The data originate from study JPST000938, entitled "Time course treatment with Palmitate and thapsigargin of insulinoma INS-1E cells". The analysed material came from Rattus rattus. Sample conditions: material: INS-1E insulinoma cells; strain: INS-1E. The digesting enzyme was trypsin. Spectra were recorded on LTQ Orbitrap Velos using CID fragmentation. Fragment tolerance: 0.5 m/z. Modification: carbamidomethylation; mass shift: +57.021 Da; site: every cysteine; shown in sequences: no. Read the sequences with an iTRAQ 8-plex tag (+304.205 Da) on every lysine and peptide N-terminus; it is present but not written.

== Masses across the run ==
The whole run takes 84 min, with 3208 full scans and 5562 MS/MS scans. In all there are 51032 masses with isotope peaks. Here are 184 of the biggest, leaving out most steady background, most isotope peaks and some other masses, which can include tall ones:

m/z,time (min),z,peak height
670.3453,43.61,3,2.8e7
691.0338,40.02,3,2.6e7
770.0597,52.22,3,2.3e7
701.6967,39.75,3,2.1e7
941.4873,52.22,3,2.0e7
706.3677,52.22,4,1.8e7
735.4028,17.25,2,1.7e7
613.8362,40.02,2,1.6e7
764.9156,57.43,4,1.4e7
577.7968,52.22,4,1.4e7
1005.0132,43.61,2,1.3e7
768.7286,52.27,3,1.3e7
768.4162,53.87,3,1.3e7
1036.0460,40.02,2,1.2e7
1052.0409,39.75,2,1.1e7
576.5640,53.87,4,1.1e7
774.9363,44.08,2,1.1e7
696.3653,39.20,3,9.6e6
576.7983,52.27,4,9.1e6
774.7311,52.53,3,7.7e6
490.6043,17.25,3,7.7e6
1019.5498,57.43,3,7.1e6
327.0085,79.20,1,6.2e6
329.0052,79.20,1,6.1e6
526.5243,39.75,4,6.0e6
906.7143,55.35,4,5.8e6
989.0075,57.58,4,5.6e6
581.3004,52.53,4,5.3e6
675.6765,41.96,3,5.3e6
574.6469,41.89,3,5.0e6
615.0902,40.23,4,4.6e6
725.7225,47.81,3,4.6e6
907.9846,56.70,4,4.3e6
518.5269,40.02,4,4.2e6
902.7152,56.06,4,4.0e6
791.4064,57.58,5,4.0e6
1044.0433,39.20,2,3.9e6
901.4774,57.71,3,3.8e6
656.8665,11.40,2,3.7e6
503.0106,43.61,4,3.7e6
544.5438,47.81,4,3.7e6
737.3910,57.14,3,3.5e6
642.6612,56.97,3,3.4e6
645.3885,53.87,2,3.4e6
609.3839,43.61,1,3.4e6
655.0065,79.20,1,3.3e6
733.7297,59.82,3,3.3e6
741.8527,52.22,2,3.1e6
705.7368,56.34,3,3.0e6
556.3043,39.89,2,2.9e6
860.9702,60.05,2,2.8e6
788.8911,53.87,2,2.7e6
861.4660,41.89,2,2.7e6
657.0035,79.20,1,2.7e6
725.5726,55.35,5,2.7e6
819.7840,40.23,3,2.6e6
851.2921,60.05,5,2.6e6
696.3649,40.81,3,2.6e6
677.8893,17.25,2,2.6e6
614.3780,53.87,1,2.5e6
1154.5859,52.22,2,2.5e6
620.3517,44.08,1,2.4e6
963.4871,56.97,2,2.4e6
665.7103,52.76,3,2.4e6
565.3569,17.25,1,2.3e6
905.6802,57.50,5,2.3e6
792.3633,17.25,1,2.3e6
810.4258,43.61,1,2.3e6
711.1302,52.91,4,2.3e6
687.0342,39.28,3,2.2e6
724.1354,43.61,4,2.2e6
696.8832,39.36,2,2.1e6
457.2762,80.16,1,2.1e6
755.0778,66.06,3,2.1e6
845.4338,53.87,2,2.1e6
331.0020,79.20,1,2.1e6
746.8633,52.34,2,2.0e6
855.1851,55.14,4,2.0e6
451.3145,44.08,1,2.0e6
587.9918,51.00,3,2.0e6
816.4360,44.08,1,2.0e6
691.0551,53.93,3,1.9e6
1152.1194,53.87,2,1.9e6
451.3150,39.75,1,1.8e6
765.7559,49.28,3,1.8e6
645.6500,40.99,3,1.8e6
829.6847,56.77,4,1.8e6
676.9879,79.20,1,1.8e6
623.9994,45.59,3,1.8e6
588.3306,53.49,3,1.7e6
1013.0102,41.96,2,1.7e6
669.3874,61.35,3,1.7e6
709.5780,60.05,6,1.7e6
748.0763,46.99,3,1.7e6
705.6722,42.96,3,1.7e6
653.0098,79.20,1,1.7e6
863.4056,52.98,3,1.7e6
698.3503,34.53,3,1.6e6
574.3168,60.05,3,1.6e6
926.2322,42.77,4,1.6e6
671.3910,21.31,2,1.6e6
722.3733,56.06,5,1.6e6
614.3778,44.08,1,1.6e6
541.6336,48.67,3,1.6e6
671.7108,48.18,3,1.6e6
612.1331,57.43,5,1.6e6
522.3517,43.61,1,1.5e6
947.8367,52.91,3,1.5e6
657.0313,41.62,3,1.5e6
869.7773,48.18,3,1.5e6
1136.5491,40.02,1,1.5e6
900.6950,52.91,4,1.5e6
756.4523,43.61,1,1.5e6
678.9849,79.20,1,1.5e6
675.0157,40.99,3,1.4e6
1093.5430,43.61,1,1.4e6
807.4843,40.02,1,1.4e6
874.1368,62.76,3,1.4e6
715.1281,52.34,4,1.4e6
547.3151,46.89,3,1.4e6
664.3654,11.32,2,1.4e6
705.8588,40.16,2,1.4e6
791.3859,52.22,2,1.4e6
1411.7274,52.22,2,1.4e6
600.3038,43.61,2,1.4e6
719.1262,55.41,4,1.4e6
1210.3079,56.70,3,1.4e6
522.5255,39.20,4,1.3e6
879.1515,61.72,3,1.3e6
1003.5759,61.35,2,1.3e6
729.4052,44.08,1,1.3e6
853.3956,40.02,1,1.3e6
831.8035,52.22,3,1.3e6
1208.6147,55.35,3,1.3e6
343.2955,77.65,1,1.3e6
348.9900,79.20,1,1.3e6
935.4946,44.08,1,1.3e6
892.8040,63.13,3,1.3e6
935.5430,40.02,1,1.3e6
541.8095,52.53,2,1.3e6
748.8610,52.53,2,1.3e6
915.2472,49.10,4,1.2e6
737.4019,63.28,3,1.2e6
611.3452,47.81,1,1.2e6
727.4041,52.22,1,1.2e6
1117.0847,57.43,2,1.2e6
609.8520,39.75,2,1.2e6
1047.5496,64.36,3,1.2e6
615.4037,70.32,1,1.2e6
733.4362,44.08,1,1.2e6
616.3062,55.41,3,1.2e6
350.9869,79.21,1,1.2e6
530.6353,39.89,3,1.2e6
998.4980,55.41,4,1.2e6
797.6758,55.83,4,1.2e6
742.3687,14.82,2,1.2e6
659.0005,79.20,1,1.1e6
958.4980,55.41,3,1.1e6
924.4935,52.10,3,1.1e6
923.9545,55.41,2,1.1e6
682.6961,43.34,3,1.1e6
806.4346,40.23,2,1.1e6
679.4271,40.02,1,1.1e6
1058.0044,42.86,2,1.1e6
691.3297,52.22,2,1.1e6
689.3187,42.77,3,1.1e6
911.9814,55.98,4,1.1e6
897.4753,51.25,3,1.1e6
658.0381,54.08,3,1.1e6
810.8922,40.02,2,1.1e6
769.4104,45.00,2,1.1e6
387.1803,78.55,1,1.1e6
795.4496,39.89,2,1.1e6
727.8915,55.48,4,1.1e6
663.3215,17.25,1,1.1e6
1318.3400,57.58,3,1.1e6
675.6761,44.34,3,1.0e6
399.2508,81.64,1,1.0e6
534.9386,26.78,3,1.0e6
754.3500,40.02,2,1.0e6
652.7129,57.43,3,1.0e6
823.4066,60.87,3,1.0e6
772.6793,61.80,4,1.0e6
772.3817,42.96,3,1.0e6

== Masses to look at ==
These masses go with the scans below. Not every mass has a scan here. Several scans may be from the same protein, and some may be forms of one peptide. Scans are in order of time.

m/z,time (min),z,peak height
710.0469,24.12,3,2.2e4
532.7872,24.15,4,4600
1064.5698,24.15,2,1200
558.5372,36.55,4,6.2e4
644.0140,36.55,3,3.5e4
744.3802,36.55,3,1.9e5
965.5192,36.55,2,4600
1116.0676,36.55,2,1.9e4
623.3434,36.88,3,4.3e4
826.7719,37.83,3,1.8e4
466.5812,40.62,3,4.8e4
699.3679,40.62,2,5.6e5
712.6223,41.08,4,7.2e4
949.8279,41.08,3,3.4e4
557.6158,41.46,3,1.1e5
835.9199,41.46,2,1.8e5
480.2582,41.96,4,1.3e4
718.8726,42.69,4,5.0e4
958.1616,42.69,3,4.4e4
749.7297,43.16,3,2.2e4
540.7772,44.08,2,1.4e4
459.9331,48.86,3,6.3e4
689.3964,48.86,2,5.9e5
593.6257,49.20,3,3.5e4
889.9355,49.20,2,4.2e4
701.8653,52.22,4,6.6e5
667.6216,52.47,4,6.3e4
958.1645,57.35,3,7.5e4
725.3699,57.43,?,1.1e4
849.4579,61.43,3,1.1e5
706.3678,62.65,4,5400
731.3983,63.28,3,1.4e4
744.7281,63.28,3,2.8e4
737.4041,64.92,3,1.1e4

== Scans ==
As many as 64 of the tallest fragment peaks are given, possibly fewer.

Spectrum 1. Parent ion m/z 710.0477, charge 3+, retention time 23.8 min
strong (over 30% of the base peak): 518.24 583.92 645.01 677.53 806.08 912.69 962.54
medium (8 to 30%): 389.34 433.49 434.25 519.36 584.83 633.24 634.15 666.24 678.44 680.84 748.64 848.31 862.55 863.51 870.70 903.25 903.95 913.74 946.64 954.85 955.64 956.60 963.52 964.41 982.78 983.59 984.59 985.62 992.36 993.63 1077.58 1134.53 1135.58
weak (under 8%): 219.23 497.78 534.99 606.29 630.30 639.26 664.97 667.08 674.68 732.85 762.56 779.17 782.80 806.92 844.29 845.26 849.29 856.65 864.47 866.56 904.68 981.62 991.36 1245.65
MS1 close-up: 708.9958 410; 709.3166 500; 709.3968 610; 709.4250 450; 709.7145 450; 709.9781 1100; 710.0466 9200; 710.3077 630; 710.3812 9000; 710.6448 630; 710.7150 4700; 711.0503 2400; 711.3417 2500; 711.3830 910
Top hit: EKQGDVTEDETIR
Match confidence: near certain, 99%
From: Vacuolar protein-sorting-associated protein 36 (Vps36, P0C0A2, Rattus norvegicus)
Fragment matches:
389.34	y3
518.24	y4
633.24	y5
762.56	y6
863.51	y7
962.54	y8
1077.58	y9
1134.53	y10
848.31	y12(2+)
434.25	b1
866.56	b2
497.78	b3(2+)
583.92	b5(2+)
748.64	b8(2+)
806.08	b9(2+)
870.70	b10(2+)
1245.65	y11-17
519.36	y4 iso1
634.15	y5 iso1
864.47	y7 iso1
963.52	y8 iso1

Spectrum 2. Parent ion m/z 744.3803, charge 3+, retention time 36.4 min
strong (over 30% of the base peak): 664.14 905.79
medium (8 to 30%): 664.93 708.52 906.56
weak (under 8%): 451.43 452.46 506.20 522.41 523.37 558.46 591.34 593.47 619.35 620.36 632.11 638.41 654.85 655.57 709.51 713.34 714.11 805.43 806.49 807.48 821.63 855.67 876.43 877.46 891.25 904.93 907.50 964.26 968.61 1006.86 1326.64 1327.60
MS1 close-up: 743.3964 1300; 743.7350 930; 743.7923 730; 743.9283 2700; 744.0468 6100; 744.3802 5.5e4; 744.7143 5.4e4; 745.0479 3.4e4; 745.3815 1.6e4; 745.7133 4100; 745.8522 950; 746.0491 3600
Top hit: AM[Oxidation]DPAVPNMM[Dioxidation]IDAAK
Match confidence: toss-up, 50%
Alternatives: AM[Oxidation]DPAVPNM[Dioxidation]MIDAAK, toss-up, 40%
The site of the modification is ambiguous.
From: Protein diaphanous homolog 1 (Diaph1, F1M775, Rattus norvegicus)
Fragment matches (top candidate):
451.43	y1
522.41	y2
593.47	y3
708.52	y4
821.63	y5
1326.64	y9
664.14	y9(2+)
713.34	y10(2+)
638.41	b3
806.49	b5
905.79	b6
891.25	b14(2+)
452.46	y1 iso1
709.51	y4 iso1
807.48	b5 iso1
1327.60	y9 iso1

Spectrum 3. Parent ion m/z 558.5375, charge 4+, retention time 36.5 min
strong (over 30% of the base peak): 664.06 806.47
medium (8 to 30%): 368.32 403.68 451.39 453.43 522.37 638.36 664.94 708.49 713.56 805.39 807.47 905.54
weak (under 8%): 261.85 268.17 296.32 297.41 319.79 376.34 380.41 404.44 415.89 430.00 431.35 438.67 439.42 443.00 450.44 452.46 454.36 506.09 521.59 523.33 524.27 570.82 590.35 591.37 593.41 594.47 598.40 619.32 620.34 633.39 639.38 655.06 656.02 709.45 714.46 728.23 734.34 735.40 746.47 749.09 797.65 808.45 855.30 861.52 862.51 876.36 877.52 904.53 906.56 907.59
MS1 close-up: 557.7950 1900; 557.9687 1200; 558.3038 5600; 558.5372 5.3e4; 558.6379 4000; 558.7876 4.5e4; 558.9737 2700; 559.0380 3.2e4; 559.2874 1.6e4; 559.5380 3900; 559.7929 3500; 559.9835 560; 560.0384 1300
Top hit: AM[Oxidation]DPAVPNM[Dioxidation]MIDAAK
Match confidence: toss-up, 50%
Alternatives: AM[Oxidation]DPAVPNMM[Dioxidation]IDAAK, long shot, 35%
The site of the modification is ambiguous.
From: Protein diaphanous homolog 1 (Diaph1, F1M775, Rattus norvegicus)
Fragment matches (top candidate):
451.39	y1
522.37	y2
261.85	y2(2+)
593.41	y3
708.49	y4
664.06	y9(2+)
713.56	y10(2+)
797.65	y12(2+)
376.34	b1
638.36	b3
368.32	b4(2+)
806.47	b5
403.68	b5(2+)
905.54	b6
453.43	b6(2+)
452.46	y1 iso1
639.38	b3 iso1
709.45	y4 iso1
807.47	b5 iso1
906.56	b6 iso1

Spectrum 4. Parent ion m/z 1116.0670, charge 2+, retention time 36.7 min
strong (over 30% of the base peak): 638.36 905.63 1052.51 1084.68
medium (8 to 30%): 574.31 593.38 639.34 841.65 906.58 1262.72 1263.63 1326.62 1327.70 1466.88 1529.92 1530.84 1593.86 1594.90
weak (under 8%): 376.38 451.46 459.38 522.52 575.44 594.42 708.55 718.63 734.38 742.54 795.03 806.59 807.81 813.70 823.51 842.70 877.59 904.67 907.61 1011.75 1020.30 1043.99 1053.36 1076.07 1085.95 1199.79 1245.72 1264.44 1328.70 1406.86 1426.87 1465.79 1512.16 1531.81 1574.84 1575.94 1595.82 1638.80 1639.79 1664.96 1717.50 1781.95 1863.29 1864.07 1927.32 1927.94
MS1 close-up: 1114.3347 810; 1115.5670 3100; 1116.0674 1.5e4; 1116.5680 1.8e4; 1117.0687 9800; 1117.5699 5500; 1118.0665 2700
Top hit: AM[Oxidation]DPAVPNM[Dioxidation]MIDAAK
Match confidence: toss-up, 50%
Alternatives: AM[Oxidation]DPAVPNMM[Dioxidation]IDAAK, toss-up, 40%
The site of the modification is ambiguous.
From: Protein diaphanous homolog 1 (Diaph1, F1M775, Rattus norvegicus)
Fragment matches (top candidate):
451.46	y1
522.52	y2
593.38	y3
708.55	y4
1326.62	y9
1593.86	y12
376.38	b1
638.36	b3
806.59	b5
905.63	b6
1638.80	b12
1575.94	y12-18
1262.72	b9-17
877.59	a6
594.42	y3 iso1
639.34	b3 iso1
906.58	b6 iso1
1263.63	b9-17 iso1
1639.79	b12 iso1

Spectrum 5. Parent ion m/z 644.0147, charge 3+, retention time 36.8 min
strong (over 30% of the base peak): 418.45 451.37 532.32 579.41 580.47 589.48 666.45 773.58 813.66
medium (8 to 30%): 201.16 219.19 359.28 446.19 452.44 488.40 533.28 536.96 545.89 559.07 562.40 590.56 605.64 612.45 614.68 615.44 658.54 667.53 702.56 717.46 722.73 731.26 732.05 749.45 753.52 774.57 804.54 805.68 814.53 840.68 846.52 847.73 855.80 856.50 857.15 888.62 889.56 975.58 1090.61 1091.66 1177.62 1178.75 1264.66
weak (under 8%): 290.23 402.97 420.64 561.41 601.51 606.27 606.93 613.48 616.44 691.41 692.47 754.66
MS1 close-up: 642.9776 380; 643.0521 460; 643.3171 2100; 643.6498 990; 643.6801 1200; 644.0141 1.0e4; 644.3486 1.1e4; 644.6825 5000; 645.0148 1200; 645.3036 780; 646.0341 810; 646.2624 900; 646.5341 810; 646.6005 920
Top hit: LNLGADSDSSSQK
Match confidence: near certain, 99%
From: Serine/threonine-protein kinase N1 (Pkn1, Q63433, Rattus norvegicus)
Fragment matches:
451.37	y1
579.41	y2
290.23	y2(2+)
666.45	y3
753.52	y4
418.45	b1
532.32	b2
702.56	b4
773.58	b5
888.62	b6
975.58	b7
488.40	b7(2+)
1090.61	b8
545.89	b8(2+)
1177.62	b9
589.48	b9(2+)
1264.66	b10
561.41	y2-18
562.40	y2-17
536.96	b8-18(2+)
580.47	b9-18(2+)
452.44	y1 iso1
533.28	b2 iso1
667.53	y3 iso1
754.66	y4 iso1
774.57	b5 iso1
889.56	b6 iso1
1091.66	b8 iso1
1178.75	b9 iso1

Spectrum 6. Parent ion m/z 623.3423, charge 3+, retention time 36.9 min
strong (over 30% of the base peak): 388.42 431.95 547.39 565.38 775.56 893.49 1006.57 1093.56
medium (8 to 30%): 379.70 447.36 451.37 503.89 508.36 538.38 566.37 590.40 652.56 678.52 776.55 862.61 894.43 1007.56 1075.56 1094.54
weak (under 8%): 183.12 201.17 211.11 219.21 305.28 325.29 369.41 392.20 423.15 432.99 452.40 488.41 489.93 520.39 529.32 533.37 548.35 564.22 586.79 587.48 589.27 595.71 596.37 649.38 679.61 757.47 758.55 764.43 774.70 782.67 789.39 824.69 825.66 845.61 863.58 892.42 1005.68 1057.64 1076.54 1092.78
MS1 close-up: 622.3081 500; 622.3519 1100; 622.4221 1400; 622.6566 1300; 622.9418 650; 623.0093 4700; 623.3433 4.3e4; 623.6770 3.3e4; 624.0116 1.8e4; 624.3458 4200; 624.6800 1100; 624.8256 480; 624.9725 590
Top hit: SQEDEISPINK
Match confidence: near certain, 99%
From: Telomere-associated protein RIF1 (Rif1, A0A8I6AHX2, Rattus norvegicus)
Fragment matches:
451.37	y1
565.38	y2
678.52	y3
775.56	y4
388.42	y4(2+)
862.61	y5
431.95	y5(2+)
488.41	y6(2+)
520.39	b2
649.38	b3
764.43	b4
893.49	b5
447.36	b5(2+)
1006.57	b6
503.89	b6(2+)
1093.56	b7
652.56	b9(2+)
758.55	y4-17
845.61	y5-17
1075.56	b7-18
538.38	b7-18(2+)
547.39	b7(2+) or y2-18
452.40	y1 iso1
566.37	y2 iso1
679.61	y3 iso1
776.55	y4 iso1
863.58	y5 iso1
894.43	b5 iso1
1007.56	b6 iso1
1094.54	b7 iso1

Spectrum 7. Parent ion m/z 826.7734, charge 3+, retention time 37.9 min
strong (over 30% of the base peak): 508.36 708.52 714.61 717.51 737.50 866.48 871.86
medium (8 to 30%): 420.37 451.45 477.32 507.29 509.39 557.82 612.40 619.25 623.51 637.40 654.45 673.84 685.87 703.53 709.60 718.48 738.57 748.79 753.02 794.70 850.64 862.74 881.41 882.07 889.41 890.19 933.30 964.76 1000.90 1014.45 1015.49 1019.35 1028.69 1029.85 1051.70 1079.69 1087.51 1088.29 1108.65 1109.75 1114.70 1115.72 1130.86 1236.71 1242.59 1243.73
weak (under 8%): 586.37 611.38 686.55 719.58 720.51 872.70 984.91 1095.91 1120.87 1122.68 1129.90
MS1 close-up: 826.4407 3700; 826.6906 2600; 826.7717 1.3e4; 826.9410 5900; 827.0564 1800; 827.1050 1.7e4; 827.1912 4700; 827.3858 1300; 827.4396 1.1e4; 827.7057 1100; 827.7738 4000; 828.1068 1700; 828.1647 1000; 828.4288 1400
Top hit: DSPLPSNVQQGSNINDGK
Match confidence: near certain, 99%
From: TBC1 domain family member 8B (Tbc1d8b, A0A0G2K9M5, Rattus norvegicus)
Fragment matches:
451.45	y1
508.36	y2
623.51	y3
737.50	y4
850.64	y5
964.76	y6
1051.70	y7
1108.65	y8
1236.71	y9
619.25	y9(2+)
881.41	y14(2+)
420.37	b1
507.29	b2
717.51	b4
1015.49	b7
1114.70	b8
1242.59	b9
685.87	b10(2+)
714.61	b11(2+)
871.86	b14(2+)
586.37	b3-18
862.74	b14-18(2+)
509.39	y2 iso1
718.48	b4 iso1
738.57	y4 iso1
1109.75	y8 iso1
1115.72	b8 iso1
1243.73	b9 iso1

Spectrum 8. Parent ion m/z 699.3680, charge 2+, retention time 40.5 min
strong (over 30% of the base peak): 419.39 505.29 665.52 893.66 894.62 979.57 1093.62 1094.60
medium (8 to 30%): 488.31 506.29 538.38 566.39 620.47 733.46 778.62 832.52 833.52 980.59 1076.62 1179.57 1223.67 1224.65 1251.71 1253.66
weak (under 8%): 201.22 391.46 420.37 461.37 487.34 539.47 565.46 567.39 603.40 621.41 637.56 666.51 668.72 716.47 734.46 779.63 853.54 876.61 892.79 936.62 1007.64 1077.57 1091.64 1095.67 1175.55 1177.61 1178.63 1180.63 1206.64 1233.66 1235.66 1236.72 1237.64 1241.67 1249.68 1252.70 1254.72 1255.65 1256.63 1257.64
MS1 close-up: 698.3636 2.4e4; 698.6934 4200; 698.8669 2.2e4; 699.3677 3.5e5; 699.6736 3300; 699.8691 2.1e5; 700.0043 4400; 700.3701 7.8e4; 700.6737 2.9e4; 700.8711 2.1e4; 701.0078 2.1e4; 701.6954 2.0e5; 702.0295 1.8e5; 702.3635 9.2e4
Top hit: NFVLDNTDR
Match confidence: near certain, 99%
From: Cap-specific mRNA (nucleoside-2'-O-)-methyltransferase 1 (Cmtr1, Q5U2Z5, Rattus norvegicus)
Fragment matches:
505.29	y4
620.47	y5
733.46	y6
832.52	y7
979.57	y8
419.39	b1
566.39	b2
665.52	b3
778.62	b4
893.66	b5
1007.64	b6
1223.67	b8
487.34	y4-18
488.31	y4-17
603.40	y5-17
716.47	y6-17
876.61	b5-17
1091.64	b7-17
1206.64	b8-17
538.38	a2
637.56	a3
420.37	b1 iso1
506.29	y4 iso1
567.39	b2 iso1
621.41	y5 iso1
666.51	b3 iso1
734.46	y6 iso1
779.63	b4 iso1
833.52	y7 iso1
894.62	b5 iso1
980.59	y8 iso1
1224.65	b8 iso1

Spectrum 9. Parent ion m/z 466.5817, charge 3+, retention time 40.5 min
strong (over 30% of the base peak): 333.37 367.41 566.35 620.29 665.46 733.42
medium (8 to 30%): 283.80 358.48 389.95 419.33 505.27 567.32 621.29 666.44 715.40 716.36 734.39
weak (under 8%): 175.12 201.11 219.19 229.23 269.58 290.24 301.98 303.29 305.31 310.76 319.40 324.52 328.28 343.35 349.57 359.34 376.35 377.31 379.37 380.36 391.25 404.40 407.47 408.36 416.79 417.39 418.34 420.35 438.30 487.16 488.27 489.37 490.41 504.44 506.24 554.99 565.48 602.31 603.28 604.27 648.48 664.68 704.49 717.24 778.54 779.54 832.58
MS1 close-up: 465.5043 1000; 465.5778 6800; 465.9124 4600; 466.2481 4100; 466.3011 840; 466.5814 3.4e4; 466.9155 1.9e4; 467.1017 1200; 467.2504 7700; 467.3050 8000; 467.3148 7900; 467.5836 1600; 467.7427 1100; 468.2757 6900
The same neutral mass as scan 8, in a different charge state and at about the same time. Recurring here: scan 8's b1, b2, b3, b4, y4, y5 and y6.
Top hit: NFVLDNTDR
Match confidence: near certain, 99%
From: Cap-specific mRNA (nucleoside-2'-O-)-methyltransferase 1 (Cmtr1, Q5U2Z5, Rattus norvegicus)
Fragment matches:
175.12	y1
290.24	y2
391.25	y3
505.27	y4
620.29	y5
310.76	y5(2+)
733.42	y6
367.41	y6(2+)
416.79	y7(2+)
490.41	y8(2+)
419.33	b1
566.35	b2
283.80	b2(2+)
665.46	b3
333.37	b3(2+)
778.54	b4
389.95	b4(2+)
504.44	b6(2+)
554.99	b7(2+)
602.31	y5-18
715.40	y6-18
648.48	b3-17
420.35	b1 iso1
506.24	y4 iso1
567.32	b2 iso1
621.29	y5 iso1
666.44	b3 iso1
734.39	y6 iso1
779.54	b4 iso1

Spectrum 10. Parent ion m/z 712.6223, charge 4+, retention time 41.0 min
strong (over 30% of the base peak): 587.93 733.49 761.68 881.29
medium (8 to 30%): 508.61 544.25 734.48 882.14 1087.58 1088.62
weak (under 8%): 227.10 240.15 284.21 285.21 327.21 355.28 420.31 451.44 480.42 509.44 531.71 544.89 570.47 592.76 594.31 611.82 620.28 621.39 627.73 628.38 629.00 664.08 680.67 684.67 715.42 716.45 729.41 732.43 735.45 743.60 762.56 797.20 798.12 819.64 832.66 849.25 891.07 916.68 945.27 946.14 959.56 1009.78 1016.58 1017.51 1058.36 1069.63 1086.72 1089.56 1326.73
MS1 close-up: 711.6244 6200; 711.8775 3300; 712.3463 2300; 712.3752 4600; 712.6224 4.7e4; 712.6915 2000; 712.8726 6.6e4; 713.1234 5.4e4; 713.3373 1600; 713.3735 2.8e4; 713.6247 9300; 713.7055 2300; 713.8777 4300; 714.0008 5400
Top hit: DAELPEGAPAAPGIDEAQM[Oxidation]GKR
Match confidence: near certain, 99%
From: DNA-directed RNA polymerase I subunit RPA1 (Polr1a, O54889, Rattus norvegicus)
Fragment matches:
684.67	y9(2+)
761.68	y11(2+)
832.66	y13(2+)
881.29	y14(2+)
587.93	y14(3+)
945.27	y16(2+)
1058.36	y18(2+)
620.28	b3
733.49	b4
1016.58	b7
1087.58	b8
544.25	b8(2+)
1326.73	b11
664.08	b11(2+)
715.42	b4-18
621.39	b3 iso1
716.45	b4-18 iso1
734.48	b4 iso1
1017.51	b7 iso1
1088.62	b8 iso1

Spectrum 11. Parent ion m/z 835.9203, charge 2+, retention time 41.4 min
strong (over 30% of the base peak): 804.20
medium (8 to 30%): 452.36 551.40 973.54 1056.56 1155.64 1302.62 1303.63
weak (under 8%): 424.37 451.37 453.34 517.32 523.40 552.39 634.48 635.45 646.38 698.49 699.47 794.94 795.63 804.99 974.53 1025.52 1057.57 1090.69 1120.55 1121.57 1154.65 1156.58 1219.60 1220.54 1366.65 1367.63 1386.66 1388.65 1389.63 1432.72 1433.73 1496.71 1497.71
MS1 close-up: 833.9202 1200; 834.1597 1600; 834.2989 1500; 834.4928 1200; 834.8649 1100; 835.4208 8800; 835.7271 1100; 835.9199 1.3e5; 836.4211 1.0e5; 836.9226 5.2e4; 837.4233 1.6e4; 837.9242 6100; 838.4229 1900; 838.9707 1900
Top hit: FVM[Oxidation]PTEENIDR
Match confidence: near certain, 99%
From: Sec1 family domain-containing protein 1 (Scfd1, Q62991, Rattus norvegicus)
Fragment matches:
517.32	y4
646.38	y5
973.54	y8
1120.55	y9
1219.60	y10
452.36	b1
551.40	b2
698.49	b3
1025.52	b6
1154.65	b7
1496.71	b10
424.37	a1
523.40	a2
453.34	b1 iso1
552.39	b2 iso1
699.47	b3 iso1
974.53	y8 iso1
1121.57	y9 iso1
1220.54	y10 iso1
1497.71	b10 iso1

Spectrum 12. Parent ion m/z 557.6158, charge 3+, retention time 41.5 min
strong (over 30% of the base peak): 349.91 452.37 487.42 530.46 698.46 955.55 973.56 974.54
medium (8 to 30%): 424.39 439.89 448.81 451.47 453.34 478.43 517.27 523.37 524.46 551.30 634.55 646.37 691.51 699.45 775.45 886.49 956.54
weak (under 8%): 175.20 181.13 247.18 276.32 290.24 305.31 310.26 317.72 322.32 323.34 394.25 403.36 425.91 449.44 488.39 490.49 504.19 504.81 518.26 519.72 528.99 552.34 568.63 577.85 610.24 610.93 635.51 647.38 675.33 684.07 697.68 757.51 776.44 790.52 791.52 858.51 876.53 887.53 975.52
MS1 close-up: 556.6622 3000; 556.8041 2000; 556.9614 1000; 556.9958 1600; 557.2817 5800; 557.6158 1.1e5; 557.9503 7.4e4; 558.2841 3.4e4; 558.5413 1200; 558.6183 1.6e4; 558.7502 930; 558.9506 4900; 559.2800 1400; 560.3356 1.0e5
The same neutral mass as scan 11, in a different charge state and at about the same time. Shared peaks include scan 11's b1, b3, y4, y5 and y8.
Top hit: FVM[Oxidation]PTEENIDR
Match confidence: near certain, 99%
From: Sec1 family domain-containing protein 1 (Scfd1, Q62991, Rattus norvegicus)
Fragment matches:
175.20	y1
290.24	y2
403.36	y3
517.27	y4
646.37	y5
775.45	y6
876.53	y7
973.56	y8
487.42	y8(2+)
452.37	b1
698.46	b3
349.91	b3(2+)
448.81	b5(2+)
577.85	b7(2+)
691.51	b9(2+)
858.51	y7-18
478.43	y8-18(2+)
439.89	b5-18(2+)
424.39	a1
523.37	a2
453.34	b1 iso1
518.26	y4 iso1
647.38	y5 iso1
699.45	b3 iso1
776.44	y6 iso1
974.54	y8 iso1

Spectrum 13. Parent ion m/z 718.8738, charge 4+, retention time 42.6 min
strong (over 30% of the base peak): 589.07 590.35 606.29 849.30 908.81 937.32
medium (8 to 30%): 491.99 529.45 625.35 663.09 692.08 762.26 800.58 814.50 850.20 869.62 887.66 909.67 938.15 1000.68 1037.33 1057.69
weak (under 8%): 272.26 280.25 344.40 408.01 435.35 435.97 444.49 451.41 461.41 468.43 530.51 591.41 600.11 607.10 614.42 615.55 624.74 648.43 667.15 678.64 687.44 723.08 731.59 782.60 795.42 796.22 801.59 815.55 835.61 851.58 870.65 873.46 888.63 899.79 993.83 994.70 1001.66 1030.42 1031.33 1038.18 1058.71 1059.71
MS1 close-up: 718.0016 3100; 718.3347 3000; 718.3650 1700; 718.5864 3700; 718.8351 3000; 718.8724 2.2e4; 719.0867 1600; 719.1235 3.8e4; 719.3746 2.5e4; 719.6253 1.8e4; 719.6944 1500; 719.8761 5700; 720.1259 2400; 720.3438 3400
Top hit: GVEPISLGPEEQRPPPAPDNSEPR
Match confidence: near certain, 99%
From: Histone-lysine N-methyltransferase 2D (Kmt2d, A0A0G2JVD6, Rattus norvegicus)
Fragment matches:
272.26	y2
814.50	y7
491.99	y9(2+)
589.07	y11(2+)
795.42	y14(2+)
908.81	y16(2+)
606.29	y16(3+)
625.35	y17(3+)
663.09	y18(3+)
1037.33	y19(2+)
692.08	y19(3+)
461.41	b2
590.35	b3
687.44	b4
800.58	b5
887.66	b6
1000.68	b7
1057.69	b8
529.45	b8(2+)
849.30	b13(2+)
782.60	b5-18
869.62	b6-18
937.32	y17(2+) or b15-18(2+)
591.41	b3 iso1
801.59	b5 iso1
815.55	y7 iso1
870.65	b6-18 iso1
1001.66	b7 iso1
1058.71	b8 iso1

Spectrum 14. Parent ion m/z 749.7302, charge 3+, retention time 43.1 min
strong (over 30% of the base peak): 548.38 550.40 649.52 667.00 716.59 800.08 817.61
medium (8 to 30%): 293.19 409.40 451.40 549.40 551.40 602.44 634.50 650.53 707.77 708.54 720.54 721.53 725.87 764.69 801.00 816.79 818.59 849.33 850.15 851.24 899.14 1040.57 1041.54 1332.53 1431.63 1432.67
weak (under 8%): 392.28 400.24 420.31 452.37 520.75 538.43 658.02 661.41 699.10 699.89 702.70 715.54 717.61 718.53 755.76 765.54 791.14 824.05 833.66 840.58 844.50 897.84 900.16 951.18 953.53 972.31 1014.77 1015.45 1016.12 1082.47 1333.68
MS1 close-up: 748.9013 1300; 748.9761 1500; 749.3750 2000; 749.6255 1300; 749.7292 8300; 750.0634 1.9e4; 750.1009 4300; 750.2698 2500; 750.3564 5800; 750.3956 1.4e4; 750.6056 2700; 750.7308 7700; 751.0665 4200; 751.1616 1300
Top hit: EM[Oxidation]SGDLEQGM[Oxidation]LAVVK
Match confidence: very likely, 90%
From: Annexin (Anxa11, F7FLB7, Rattus norvegicus)
Fragment matches:
451.40	y1
550.40	y2
649.52	y3
720.54	y4
833.66	y5
953.53	b6
1082.47	b7
634.50	b9(2+)
707.77	b10(2+)
764.69	b11(2+)
800.08	b12(2+)
849.33	b13(2+)
899.14	b14(2+)
699.10	b10-18(2+)
452.37	y1 iso1
551.40	y2 iso1
650.53	y3 iso1
721.53	y4 iso1

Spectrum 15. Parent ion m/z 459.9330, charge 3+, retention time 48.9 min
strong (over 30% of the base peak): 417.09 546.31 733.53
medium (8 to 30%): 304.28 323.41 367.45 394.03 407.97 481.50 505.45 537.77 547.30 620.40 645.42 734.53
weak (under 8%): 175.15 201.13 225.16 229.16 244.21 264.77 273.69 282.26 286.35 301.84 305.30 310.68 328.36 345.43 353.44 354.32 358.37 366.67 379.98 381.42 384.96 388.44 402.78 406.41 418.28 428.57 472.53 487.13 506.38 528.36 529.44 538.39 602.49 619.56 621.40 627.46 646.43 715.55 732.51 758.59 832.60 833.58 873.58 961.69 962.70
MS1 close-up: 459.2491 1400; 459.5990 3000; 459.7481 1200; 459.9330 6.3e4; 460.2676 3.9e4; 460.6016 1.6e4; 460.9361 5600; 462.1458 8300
Top hit: TVDLVELER
Match confidence: near certain, 99%
From: Mitochondrial-processing peptidase subunit alpha (Pmpca, P20069, Rattus norvegicus)
Fragment matches:
175.15	y1
304.28	y2
546.31	y4
645.42	y5
323.41	y5(2+)
379.98	y6(2+)
873.58	y7
487.13	y8(2+)
406.41	b1
505.45	b2
620.40	b3
733.53	b4
367.45	b4(2+)
832.60	b5
417.09	b5(2+)
961.69	b6
481.50	b6(2+)
537.77	b7(2+)
528.36	y4-18
407.97	b5-18(2+)
506.38	b2 iso1
529.44	y4-18 iso1
547.30	y4 iso1
621.40	b3 iso1
646.43	y5 iso1
734.53	b4 iso1
833.58	b5 iso1
962.70	b6 iso1

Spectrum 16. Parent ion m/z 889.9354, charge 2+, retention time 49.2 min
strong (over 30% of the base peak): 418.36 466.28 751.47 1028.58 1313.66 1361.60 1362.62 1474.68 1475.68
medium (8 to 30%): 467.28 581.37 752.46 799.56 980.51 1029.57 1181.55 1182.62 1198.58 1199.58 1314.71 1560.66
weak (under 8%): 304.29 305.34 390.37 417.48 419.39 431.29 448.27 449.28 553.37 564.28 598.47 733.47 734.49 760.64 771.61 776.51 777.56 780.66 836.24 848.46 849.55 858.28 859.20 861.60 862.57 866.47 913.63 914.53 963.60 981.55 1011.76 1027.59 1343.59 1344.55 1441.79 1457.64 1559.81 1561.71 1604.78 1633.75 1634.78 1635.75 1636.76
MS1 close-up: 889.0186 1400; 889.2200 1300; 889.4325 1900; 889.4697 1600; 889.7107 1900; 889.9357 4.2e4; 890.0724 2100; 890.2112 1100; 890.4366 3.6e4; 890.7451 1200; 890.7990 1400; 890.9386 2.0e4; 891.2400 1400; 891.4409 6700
Top hit: IYW[Dioxidation]NDGLDQYR
Match confidence: very likely, 90%
From: Bifunctional 3'-phosphoadenosine 5'-phosphosulfate synthase 1 (Papss1, A0A0G2K0L0, Rattus norvegicus)
Fragment matches:
466.28	y3
751.47	y6
866.47	y7
980.51	y8
1198.58	y9
1361.60	y10
418.36	b1
799.56	b3
913.63	b4
1028.58	b5
1313.66	b8
1441.79	b9
1604.78	b10
448.27	y3-18
564.28	y4-17
733.47	y6-18
734.49	y6-17
848.46	y7-18
1343.59	y10-18
1344.55	y10-17
390.37	a1
553.37	a2
771.61	a3
581.37	y4 or b2
1181.55	y9-17 or b7-17
419.39	b1 iso1
467.28	y3 iso1
752.46	y6 iso1
849.55	y7-18 iso1
914.53	b4 iso1
981.55	y8 iso1
1029.57	b5 iso1
1199.58	y9 iso1
1314.71	b8 iso1
1362.62	y10 iso1

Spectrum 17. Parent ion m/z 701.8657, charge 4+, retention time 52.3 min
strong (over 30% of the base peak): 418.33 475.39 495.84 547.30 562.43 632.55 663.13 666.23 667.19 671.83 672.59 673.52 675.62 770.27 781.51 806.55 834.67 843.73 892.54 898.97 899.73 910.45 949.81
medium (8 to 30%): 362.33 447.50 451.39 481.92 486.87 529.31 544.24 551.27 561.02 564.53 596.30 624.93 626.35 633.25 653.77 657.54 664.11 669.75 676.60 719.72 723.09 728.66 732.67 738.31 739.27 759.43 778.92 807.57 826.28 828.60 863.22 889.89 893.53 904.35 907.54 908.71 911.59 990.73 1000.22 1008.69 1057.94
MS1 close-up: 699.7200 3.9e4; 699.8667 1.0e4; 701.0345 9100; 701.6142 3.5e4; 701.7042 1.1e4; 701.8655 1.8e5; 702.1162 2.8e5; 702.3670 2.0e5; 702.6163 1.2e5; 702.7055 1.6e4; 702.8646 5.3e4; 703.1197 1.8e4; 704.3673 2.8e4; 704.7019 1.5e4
Top hit: GLSEDTT[Dehydrated]EETLKESFEGSVR
Match confidence: long shot, 30%
Alternatives: GLSEDTTEE[Dehydrated]TLKESFEGSVR, long shot, 20%; GLSEDTTE[Dehydrated]ETLKESFEGSVR, long shot, 15%; GLSEDTTEET[Dehydrated]LKESFEGSVR, long shot, 10%
The site of the modification is ambiguous.
From: Nucleolin (Ncl, P13383, Rattus norvegicus), if the peptide is right
Fragment matches (top candidate):
418.33	y4
547.30	y5
781.51	y7
910.45	y8
728.66	y10(2+)
778.92	y11(2+)
843.73	y12(2+)
949.81	y14(2+)
1000.22	y15(2+)
1057.94	y16(2+)
362.33	b1
475.39	b2
562.43	b3
806.55	b5
907.54	b6
675.62	b10(2+)
529.31	y5-18
723.09	b11-18(2+)
807.57	b5 iso1
911.59	y8 iso1

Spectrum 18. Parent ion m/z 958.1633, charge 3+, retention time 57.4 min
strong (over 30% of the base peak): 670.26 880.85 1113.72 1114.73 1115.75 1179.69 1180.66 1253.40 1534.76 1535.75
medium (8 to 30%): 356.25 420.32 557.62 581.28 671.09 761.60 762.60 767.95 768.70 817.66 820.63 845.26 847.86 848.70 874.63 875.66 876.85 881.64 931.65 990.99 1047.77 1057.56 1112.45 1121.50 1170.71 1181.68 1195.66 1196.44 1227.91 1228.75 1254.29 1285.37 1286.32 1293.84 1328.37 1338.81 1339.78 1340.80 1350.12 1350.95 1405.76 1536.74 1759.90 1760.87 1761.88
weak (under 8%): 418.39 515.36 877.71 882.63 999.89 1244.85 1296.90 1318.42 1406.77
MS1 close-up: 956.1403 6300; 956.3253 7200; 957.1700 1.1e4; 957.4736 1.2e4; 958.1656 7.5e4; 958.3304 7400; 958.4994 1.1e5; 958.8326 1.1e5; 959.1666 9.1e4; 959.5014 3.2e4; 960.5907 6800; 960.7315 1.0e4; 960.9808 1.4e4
Top hit: LAGTGLCSDPEEPGAPAAIM[Oxidation]VNLLR
Match confidence: very likely, 90%
From: NLR family member X1 (Nlrx1, Q5FVQ8, Rattus norvegicus)
Fragment matches:
515.36	y4
761.60	y6
874.63	y7
1113.72	y10
557.62	y10(2+)
1338.81	y13
670.26	y13(2+)
847.86	y16(2+)
418.39	b1
817.66	b6
1405.76	b11
1534.76	b12
767.95	b12(2+)
845.26	b14(2+)
1759.90	b15
880.85	b15(2+)
999.89	b18(2+)
1350.12	b24(2+)
990.99	b18-18(2+)
1047.77	b19-18(2+)
1170.71	b21-18(2+)
1179.69	b9 or b21(2+)
1227.91	b22-18(2+) or y24(2+)
762.60	y6 iso1
875.66	y7 iso1
1114.73	y10 iso1
1406.77	b11 iso1
1535.75	b12 iso1

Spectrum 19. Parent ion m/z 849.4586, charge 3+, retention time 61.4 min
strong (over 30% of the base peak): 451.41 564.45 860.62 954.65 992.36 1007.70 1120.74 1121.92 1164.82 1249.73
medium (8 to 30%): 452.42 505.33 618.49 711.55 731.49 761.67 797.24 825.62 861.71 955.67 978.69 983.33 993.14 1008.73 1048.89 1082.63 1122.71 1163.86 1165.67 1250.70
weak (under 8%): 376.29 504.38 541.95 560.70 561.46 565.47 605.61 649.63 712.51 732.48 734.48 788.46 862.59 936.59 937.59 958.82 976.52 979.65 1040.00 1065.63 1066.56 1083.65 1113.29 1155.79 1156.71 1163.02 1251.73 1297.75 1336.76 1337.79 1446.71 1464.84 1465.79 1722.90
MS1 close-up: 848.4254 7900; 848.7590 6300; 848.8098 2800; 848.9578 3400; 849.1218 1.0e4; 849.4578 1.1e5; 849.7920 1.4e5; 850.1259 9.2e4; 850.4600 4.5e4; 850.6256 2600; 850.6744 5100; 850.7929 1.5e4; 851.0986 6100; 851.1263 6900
Top hit: AELLEFLESQQENM[Oxidation]IK
Match confidence: near certain, 99%
From: DnaJ heat shock protein family (Hsp40) member C13 (Dnajc13, A0A8I6AFJ7, Rattus norvegicus)
Fragment matches:
451.41	y1
564.45	y2
711.55	y3
825.62	y4
954.65	y5
1082.63	y6
541.95	y6(2+)
1297.75	y8
649.63	y8(2+)
376.29	b1
505.33	b2
618.49	b3
731.49	b4
860.62	b5
1007.70	b6
1120.74	b7
1249.73	b8
1336.76	b9
1464.84	b10
797.24	b11(2+)
992.36	b14(2+)
1048.89	b15(2+)
936.59	y5-18
937.59	y5-17
1065.63	y6-17
761.67	y10-18(2+)
983.33	b14-18(2+)
452.42	y1 iso1
565.47	y2 iso1
712.51	y3 iso1
732.48	b4 iso1
955.67	y5 iso1
1008.73	b6 iso1
1066.56	y6-17 iso1
1083.65	y6 iso1
1250.70	b8 iso1
1337.79	b9 iso1
1465.79	b10 iso1

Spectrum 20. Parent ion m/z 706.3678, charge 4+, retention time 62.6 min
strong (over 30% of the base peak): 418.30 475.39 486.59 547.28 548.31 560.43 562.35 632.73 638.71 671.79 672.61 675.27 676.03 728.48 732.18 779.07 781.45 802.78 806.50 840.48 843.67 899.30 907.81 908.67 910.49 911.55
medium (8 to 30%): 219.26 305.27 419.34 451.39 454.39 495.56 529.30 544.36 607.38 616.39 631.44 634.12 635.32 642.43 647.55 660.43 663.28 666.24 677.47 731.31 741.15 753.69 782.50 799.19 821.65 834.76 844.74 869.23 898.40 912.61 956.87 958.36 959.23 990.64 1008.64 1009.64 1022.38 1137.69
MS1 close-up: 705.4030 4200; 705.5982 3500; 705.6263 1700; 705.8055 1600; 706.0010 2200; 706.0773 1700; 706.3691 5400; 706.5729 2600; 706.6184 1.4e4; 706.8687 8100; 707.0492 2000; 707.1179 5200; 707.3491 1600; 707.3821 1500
Top hit: GLSEDTTEETLKESFEGSVR
Match confidence: near certain, 99%
From: Nucleolin (Ncl, P13383, Rattus norvegicus)
Fragment matches:
418.30	y4
547.28	y5
781.45	y7
910.49	y8
728.48	y10(2+)
779.07	y11(2+)
843.67	y12(2+)
907.81	y13(2+)
475.39	b2
562.35	b3
806.50	b5
1008.64	b7
1137.69	b8
741.15	b11(2+)
529.30	y5-18
544.36	b3-18
990.64	b7-18
419.34	y4 iso1
548.31	y5 iso1
782.50	y7 iso1
911.55	y8 iso1
1009.64	b7 iso1

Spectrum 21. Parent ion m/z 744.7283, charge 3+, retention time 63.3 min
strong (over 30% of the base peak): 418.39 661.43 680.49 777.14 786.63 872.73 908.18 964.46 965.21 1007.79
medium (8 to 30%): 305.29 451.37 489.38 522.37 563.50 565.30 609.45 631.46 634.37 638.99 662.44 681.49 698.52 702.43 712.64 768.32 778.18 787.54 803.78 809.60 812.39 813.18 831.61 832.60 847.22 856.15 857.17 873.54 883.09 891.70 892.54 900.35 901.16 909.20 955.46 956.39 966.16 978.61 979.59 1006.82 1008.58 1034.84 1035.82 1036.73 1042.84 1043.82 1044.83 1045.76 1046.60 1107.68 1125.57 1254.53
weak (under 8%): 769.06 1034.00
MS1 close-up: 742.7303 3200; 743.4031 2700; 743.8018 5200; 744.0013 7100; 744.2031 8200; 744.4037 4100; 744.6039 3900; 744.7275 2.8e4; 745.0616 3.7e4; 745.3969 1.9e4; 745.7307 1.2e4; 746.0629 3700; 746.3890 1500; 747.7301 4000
Top hit: none found

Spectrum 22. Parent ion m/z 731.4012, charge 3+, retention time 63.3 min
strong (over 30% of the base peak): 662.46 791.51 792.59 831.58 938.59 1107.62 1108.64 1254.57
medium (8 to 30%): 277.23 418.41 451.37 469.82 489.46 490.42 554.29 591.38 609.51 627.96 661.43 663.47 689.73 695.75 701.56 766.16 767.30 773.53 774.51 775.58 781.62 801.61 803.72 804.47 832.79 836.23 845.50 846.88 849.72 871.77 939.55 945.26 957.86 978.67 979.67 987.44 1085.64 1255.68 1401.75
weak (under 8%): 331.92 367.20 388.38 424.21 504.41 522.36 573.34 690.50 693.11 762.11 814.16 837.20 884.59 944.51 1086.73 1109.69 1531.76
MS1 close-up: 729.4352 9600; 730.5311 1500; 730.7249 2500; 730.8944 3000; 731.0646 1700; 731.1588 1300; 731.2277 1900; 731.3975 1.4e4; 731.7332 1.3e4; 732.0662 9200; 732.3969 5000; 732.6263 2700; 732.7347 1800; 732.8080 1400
Top hit: LAGDLGFEFFEAS[Dehydrated]AK
Match confidence: very likely, 90%
From: GTP-binding protein Rab-3D (Rab3d, Q63942, Rattus norvegicus)
Fragment matches:
451.37	y1
522.36	y2
591.38	y3
662.46	y4
331.92	y4(2+)
791.51	y5
938.59	y6
469.82	y6(2+)
1085.64	y7
1531.76	y11
418.41	b1
489.46	b2
661.43	b4
831.58	b6
978.67	b7
1107.62	b8
554.29	b8(2+)
1254.57	b9
627.96	b9(2+)
1401.75	b10
766.16	b11(2+)
801.61	b12(2+)
836.23	b13(2+)
871.77	b14(2+)
504.41	y2-18
573.34	y3-18
773.53	y5-18
663.47	y4 iso1
792.59	y5 iso1
939.55	y6 iso1
979.67	b7 iso1
1086.73	y7 iso1
1108.64	b8 iso1
1255.68	b9 iso1

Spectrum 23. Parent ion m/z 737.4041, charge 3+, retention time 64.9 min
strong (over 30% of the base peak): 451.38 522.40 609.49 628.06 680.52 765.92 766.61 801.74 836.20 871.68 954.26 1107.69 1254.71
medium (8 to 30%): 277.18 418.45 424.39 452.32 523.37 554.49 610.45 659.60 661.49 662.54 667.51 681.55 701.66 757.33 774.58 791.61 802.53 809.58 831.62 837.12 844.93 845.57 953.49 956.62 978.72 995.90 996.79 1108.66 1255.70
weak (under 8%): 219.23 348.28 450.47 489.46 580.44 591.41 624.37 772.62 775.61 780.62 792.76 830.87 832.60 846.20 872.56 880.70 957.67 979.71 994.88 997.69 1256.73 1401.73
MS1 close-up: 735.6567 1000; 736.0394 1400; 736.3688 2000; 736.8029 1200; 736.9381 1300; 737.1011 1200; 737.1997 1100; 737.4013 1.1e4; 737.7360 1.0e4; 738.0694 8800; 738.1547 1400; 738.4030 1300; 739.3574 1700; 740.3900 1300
Relative to scan 22, this peptide measures about 18.01 Da heavier. Recurring here: scan 22's b8(2+), b9, b9(2+), b10, b11(2+), b12(2+), y1 and y2. Shifted by that mass, divided by the ion's charge: scan 22's b13(2+) to 844.93, b14(2+) to 880.70, y3 to 609.49, y4 to 680.52, y5 to 809.58.
Top hit: LAGDLGFEFFEASAK
Match confidence: near certain, 99%
From: GTP-binding protein Rab-3D (Rab3d, Q63942, Rattus norvegicus)
Fragment matches:
451.38	y1
522.40	y2
609.49	y3
680.52	y4
809.58	y5
956.62	y6
418.45	b1
489.46	b2
661.49	b4
774.58	b5
831.62	b6
978.72	b7
1107.69	b8
554.49	b8(2+)
1254.71	b9
628.06	b9(2+)
1401.73	b10
701.66	b10(2+)
765.92	b11(2+)
801.74	b12(2+)
844.93	b13(2+)
880.70	b14(2+)
591.41	y3-18
791.61	y5-18
836.20	b13-18(2+)
871.68	b14-18(2+)
452.32	y1 iso1
523.37	y2 iso1
610.45	y3 iso1
681.55	y4 iso1
792.76	y5-18 iso1
832.60	b6 iso1
957.67	y6 iso1
979.71	b7 iso1
1108.66	b8 iso1
1255.70	b9 iso1

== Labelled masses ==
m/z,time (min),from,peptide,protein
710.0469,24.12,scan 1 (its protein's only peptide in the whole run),EKQGDVTEDETIR,Vps36 (rests on one peptide)
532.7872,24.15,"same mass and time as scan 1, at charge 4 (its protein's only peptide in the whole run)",EKQGDVTEDETIR,Vps36 (rests on one peptide)
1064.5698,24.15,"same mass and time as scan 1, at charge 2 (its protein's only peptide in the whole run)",EKQGDVTEDETIR,Vps36 (rests on one peptide)
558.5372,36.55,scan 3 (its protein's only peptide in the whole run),AM[Oxidation]DPAVPNM[Dioxidation]MIDAAK (site uncertain),Diaph1 (rests on one peptide)
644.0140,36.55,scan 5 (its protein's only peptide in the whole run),LNLGADSDSSSQK,Pkn1 (rests on one peptide)
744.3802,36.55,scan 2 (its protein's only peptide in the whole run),AM[Oxidation]DPAVPNMM[Dioxidation]IDAAK (site uncertain),Diaph1 (rests on one peptide)
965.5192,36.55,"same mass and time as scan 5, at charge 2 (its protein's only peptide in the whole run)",LNLGADSDSSSQK,Pkn1 (rests on one peptide)
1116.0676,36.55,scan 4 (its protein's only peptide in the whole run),AM[Oxidation]DPAVPNM[Dioxidation]MIDAAK (site uncertain),Diaph1 (rests on one peptide)
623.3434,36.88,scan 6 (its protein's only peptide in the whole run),SQEDEISPINK,Rif1 (rests on one peptide)
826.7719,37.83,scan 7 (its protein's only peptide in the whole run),DSPLPSNVQQGSNINDGK,Tbc1d8b (rests on one peptide)
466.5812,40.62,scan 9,NFVLDNTDR,Cmtr1
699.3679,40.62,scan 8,NFVLDNTDR,Cmtr1
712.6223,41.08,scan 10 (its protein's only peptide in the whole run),DAELPEGAPAAPGIDEAQM[Oxidation]GKR,Polr1a (rests on one peptide)
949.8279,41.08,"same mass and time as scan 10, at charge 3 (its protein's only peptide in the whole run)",DAELPEGAPAAPGIDEAQM[Oxidation]GKR,Polr1a (rests on one peptide)
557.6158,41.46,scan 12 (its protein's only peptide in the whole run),FVM[Oxidation]PTEENIDR,Scfd1 (rests on one peptide)
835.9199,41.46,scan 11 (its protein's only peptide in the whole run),FVM[Oxidation]PTEENIDR,Scfd1 (rests on one peptide)
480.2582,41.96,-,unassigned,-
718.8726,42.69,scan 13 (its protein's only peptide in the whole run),GVEPISLGPEEQRPPPAPDNSEPR,Kmt2d (rests on one peptide)
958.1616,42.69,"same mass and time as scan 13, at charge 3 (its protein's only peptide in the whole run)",GVEPISLGPEEQRPPPAPDNSEPR,Kmt2d (rests on one peptide)
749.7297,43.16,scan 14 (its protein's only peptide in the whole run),EM[Oxidation]SGDLEQGM[Oxidation]LAVVK,Anxa11 (rests on one peptide)
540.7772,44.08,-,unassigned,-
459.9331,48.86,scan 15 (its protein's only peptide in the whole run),TVDLVELER,Pmpca (rests on one peptide)
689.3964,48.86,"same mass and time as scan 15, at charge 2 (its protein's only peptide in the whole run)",TVDLVELER,Pmpca (rests on one peptide)
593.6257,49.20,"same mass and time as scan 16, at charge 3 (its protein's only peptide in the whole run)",IYW[Dioxidation]NDGLDQYR,Papss1 (rests on one peptide)
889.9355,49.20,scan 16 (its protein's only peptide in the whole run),IYW[Dioxidation]NDGLDQYR,Papss1 (rests on one peptide)
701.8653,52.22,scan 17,GLSEDTT[Dehydrated]EETLKESFEGSVR (only a guess),"Ncl, if the peptide is right"
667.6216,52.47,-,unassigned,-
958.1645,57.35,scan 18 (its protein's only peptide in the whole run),LAGTGLCSDPEEPGAPAAIM[Oxidation]VNLLR,Nlrx1 (rests on one peptide)
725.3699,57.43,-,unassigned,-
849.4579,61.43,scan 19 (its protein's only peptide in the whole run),AELLEFLESQQENM[Oxidation]IK,Dnajc13 (rests on one peptide)
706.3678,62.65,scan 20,GLSEDTTEETLKESFEGSVR,Ncl
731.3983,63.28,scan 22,LAGDLGFEFFEAS[Dehydrated]AK,Rab3d
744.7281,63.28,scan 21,unassigned,-
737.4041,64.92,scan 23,LAGDLGFEFFEASAK,Rab3d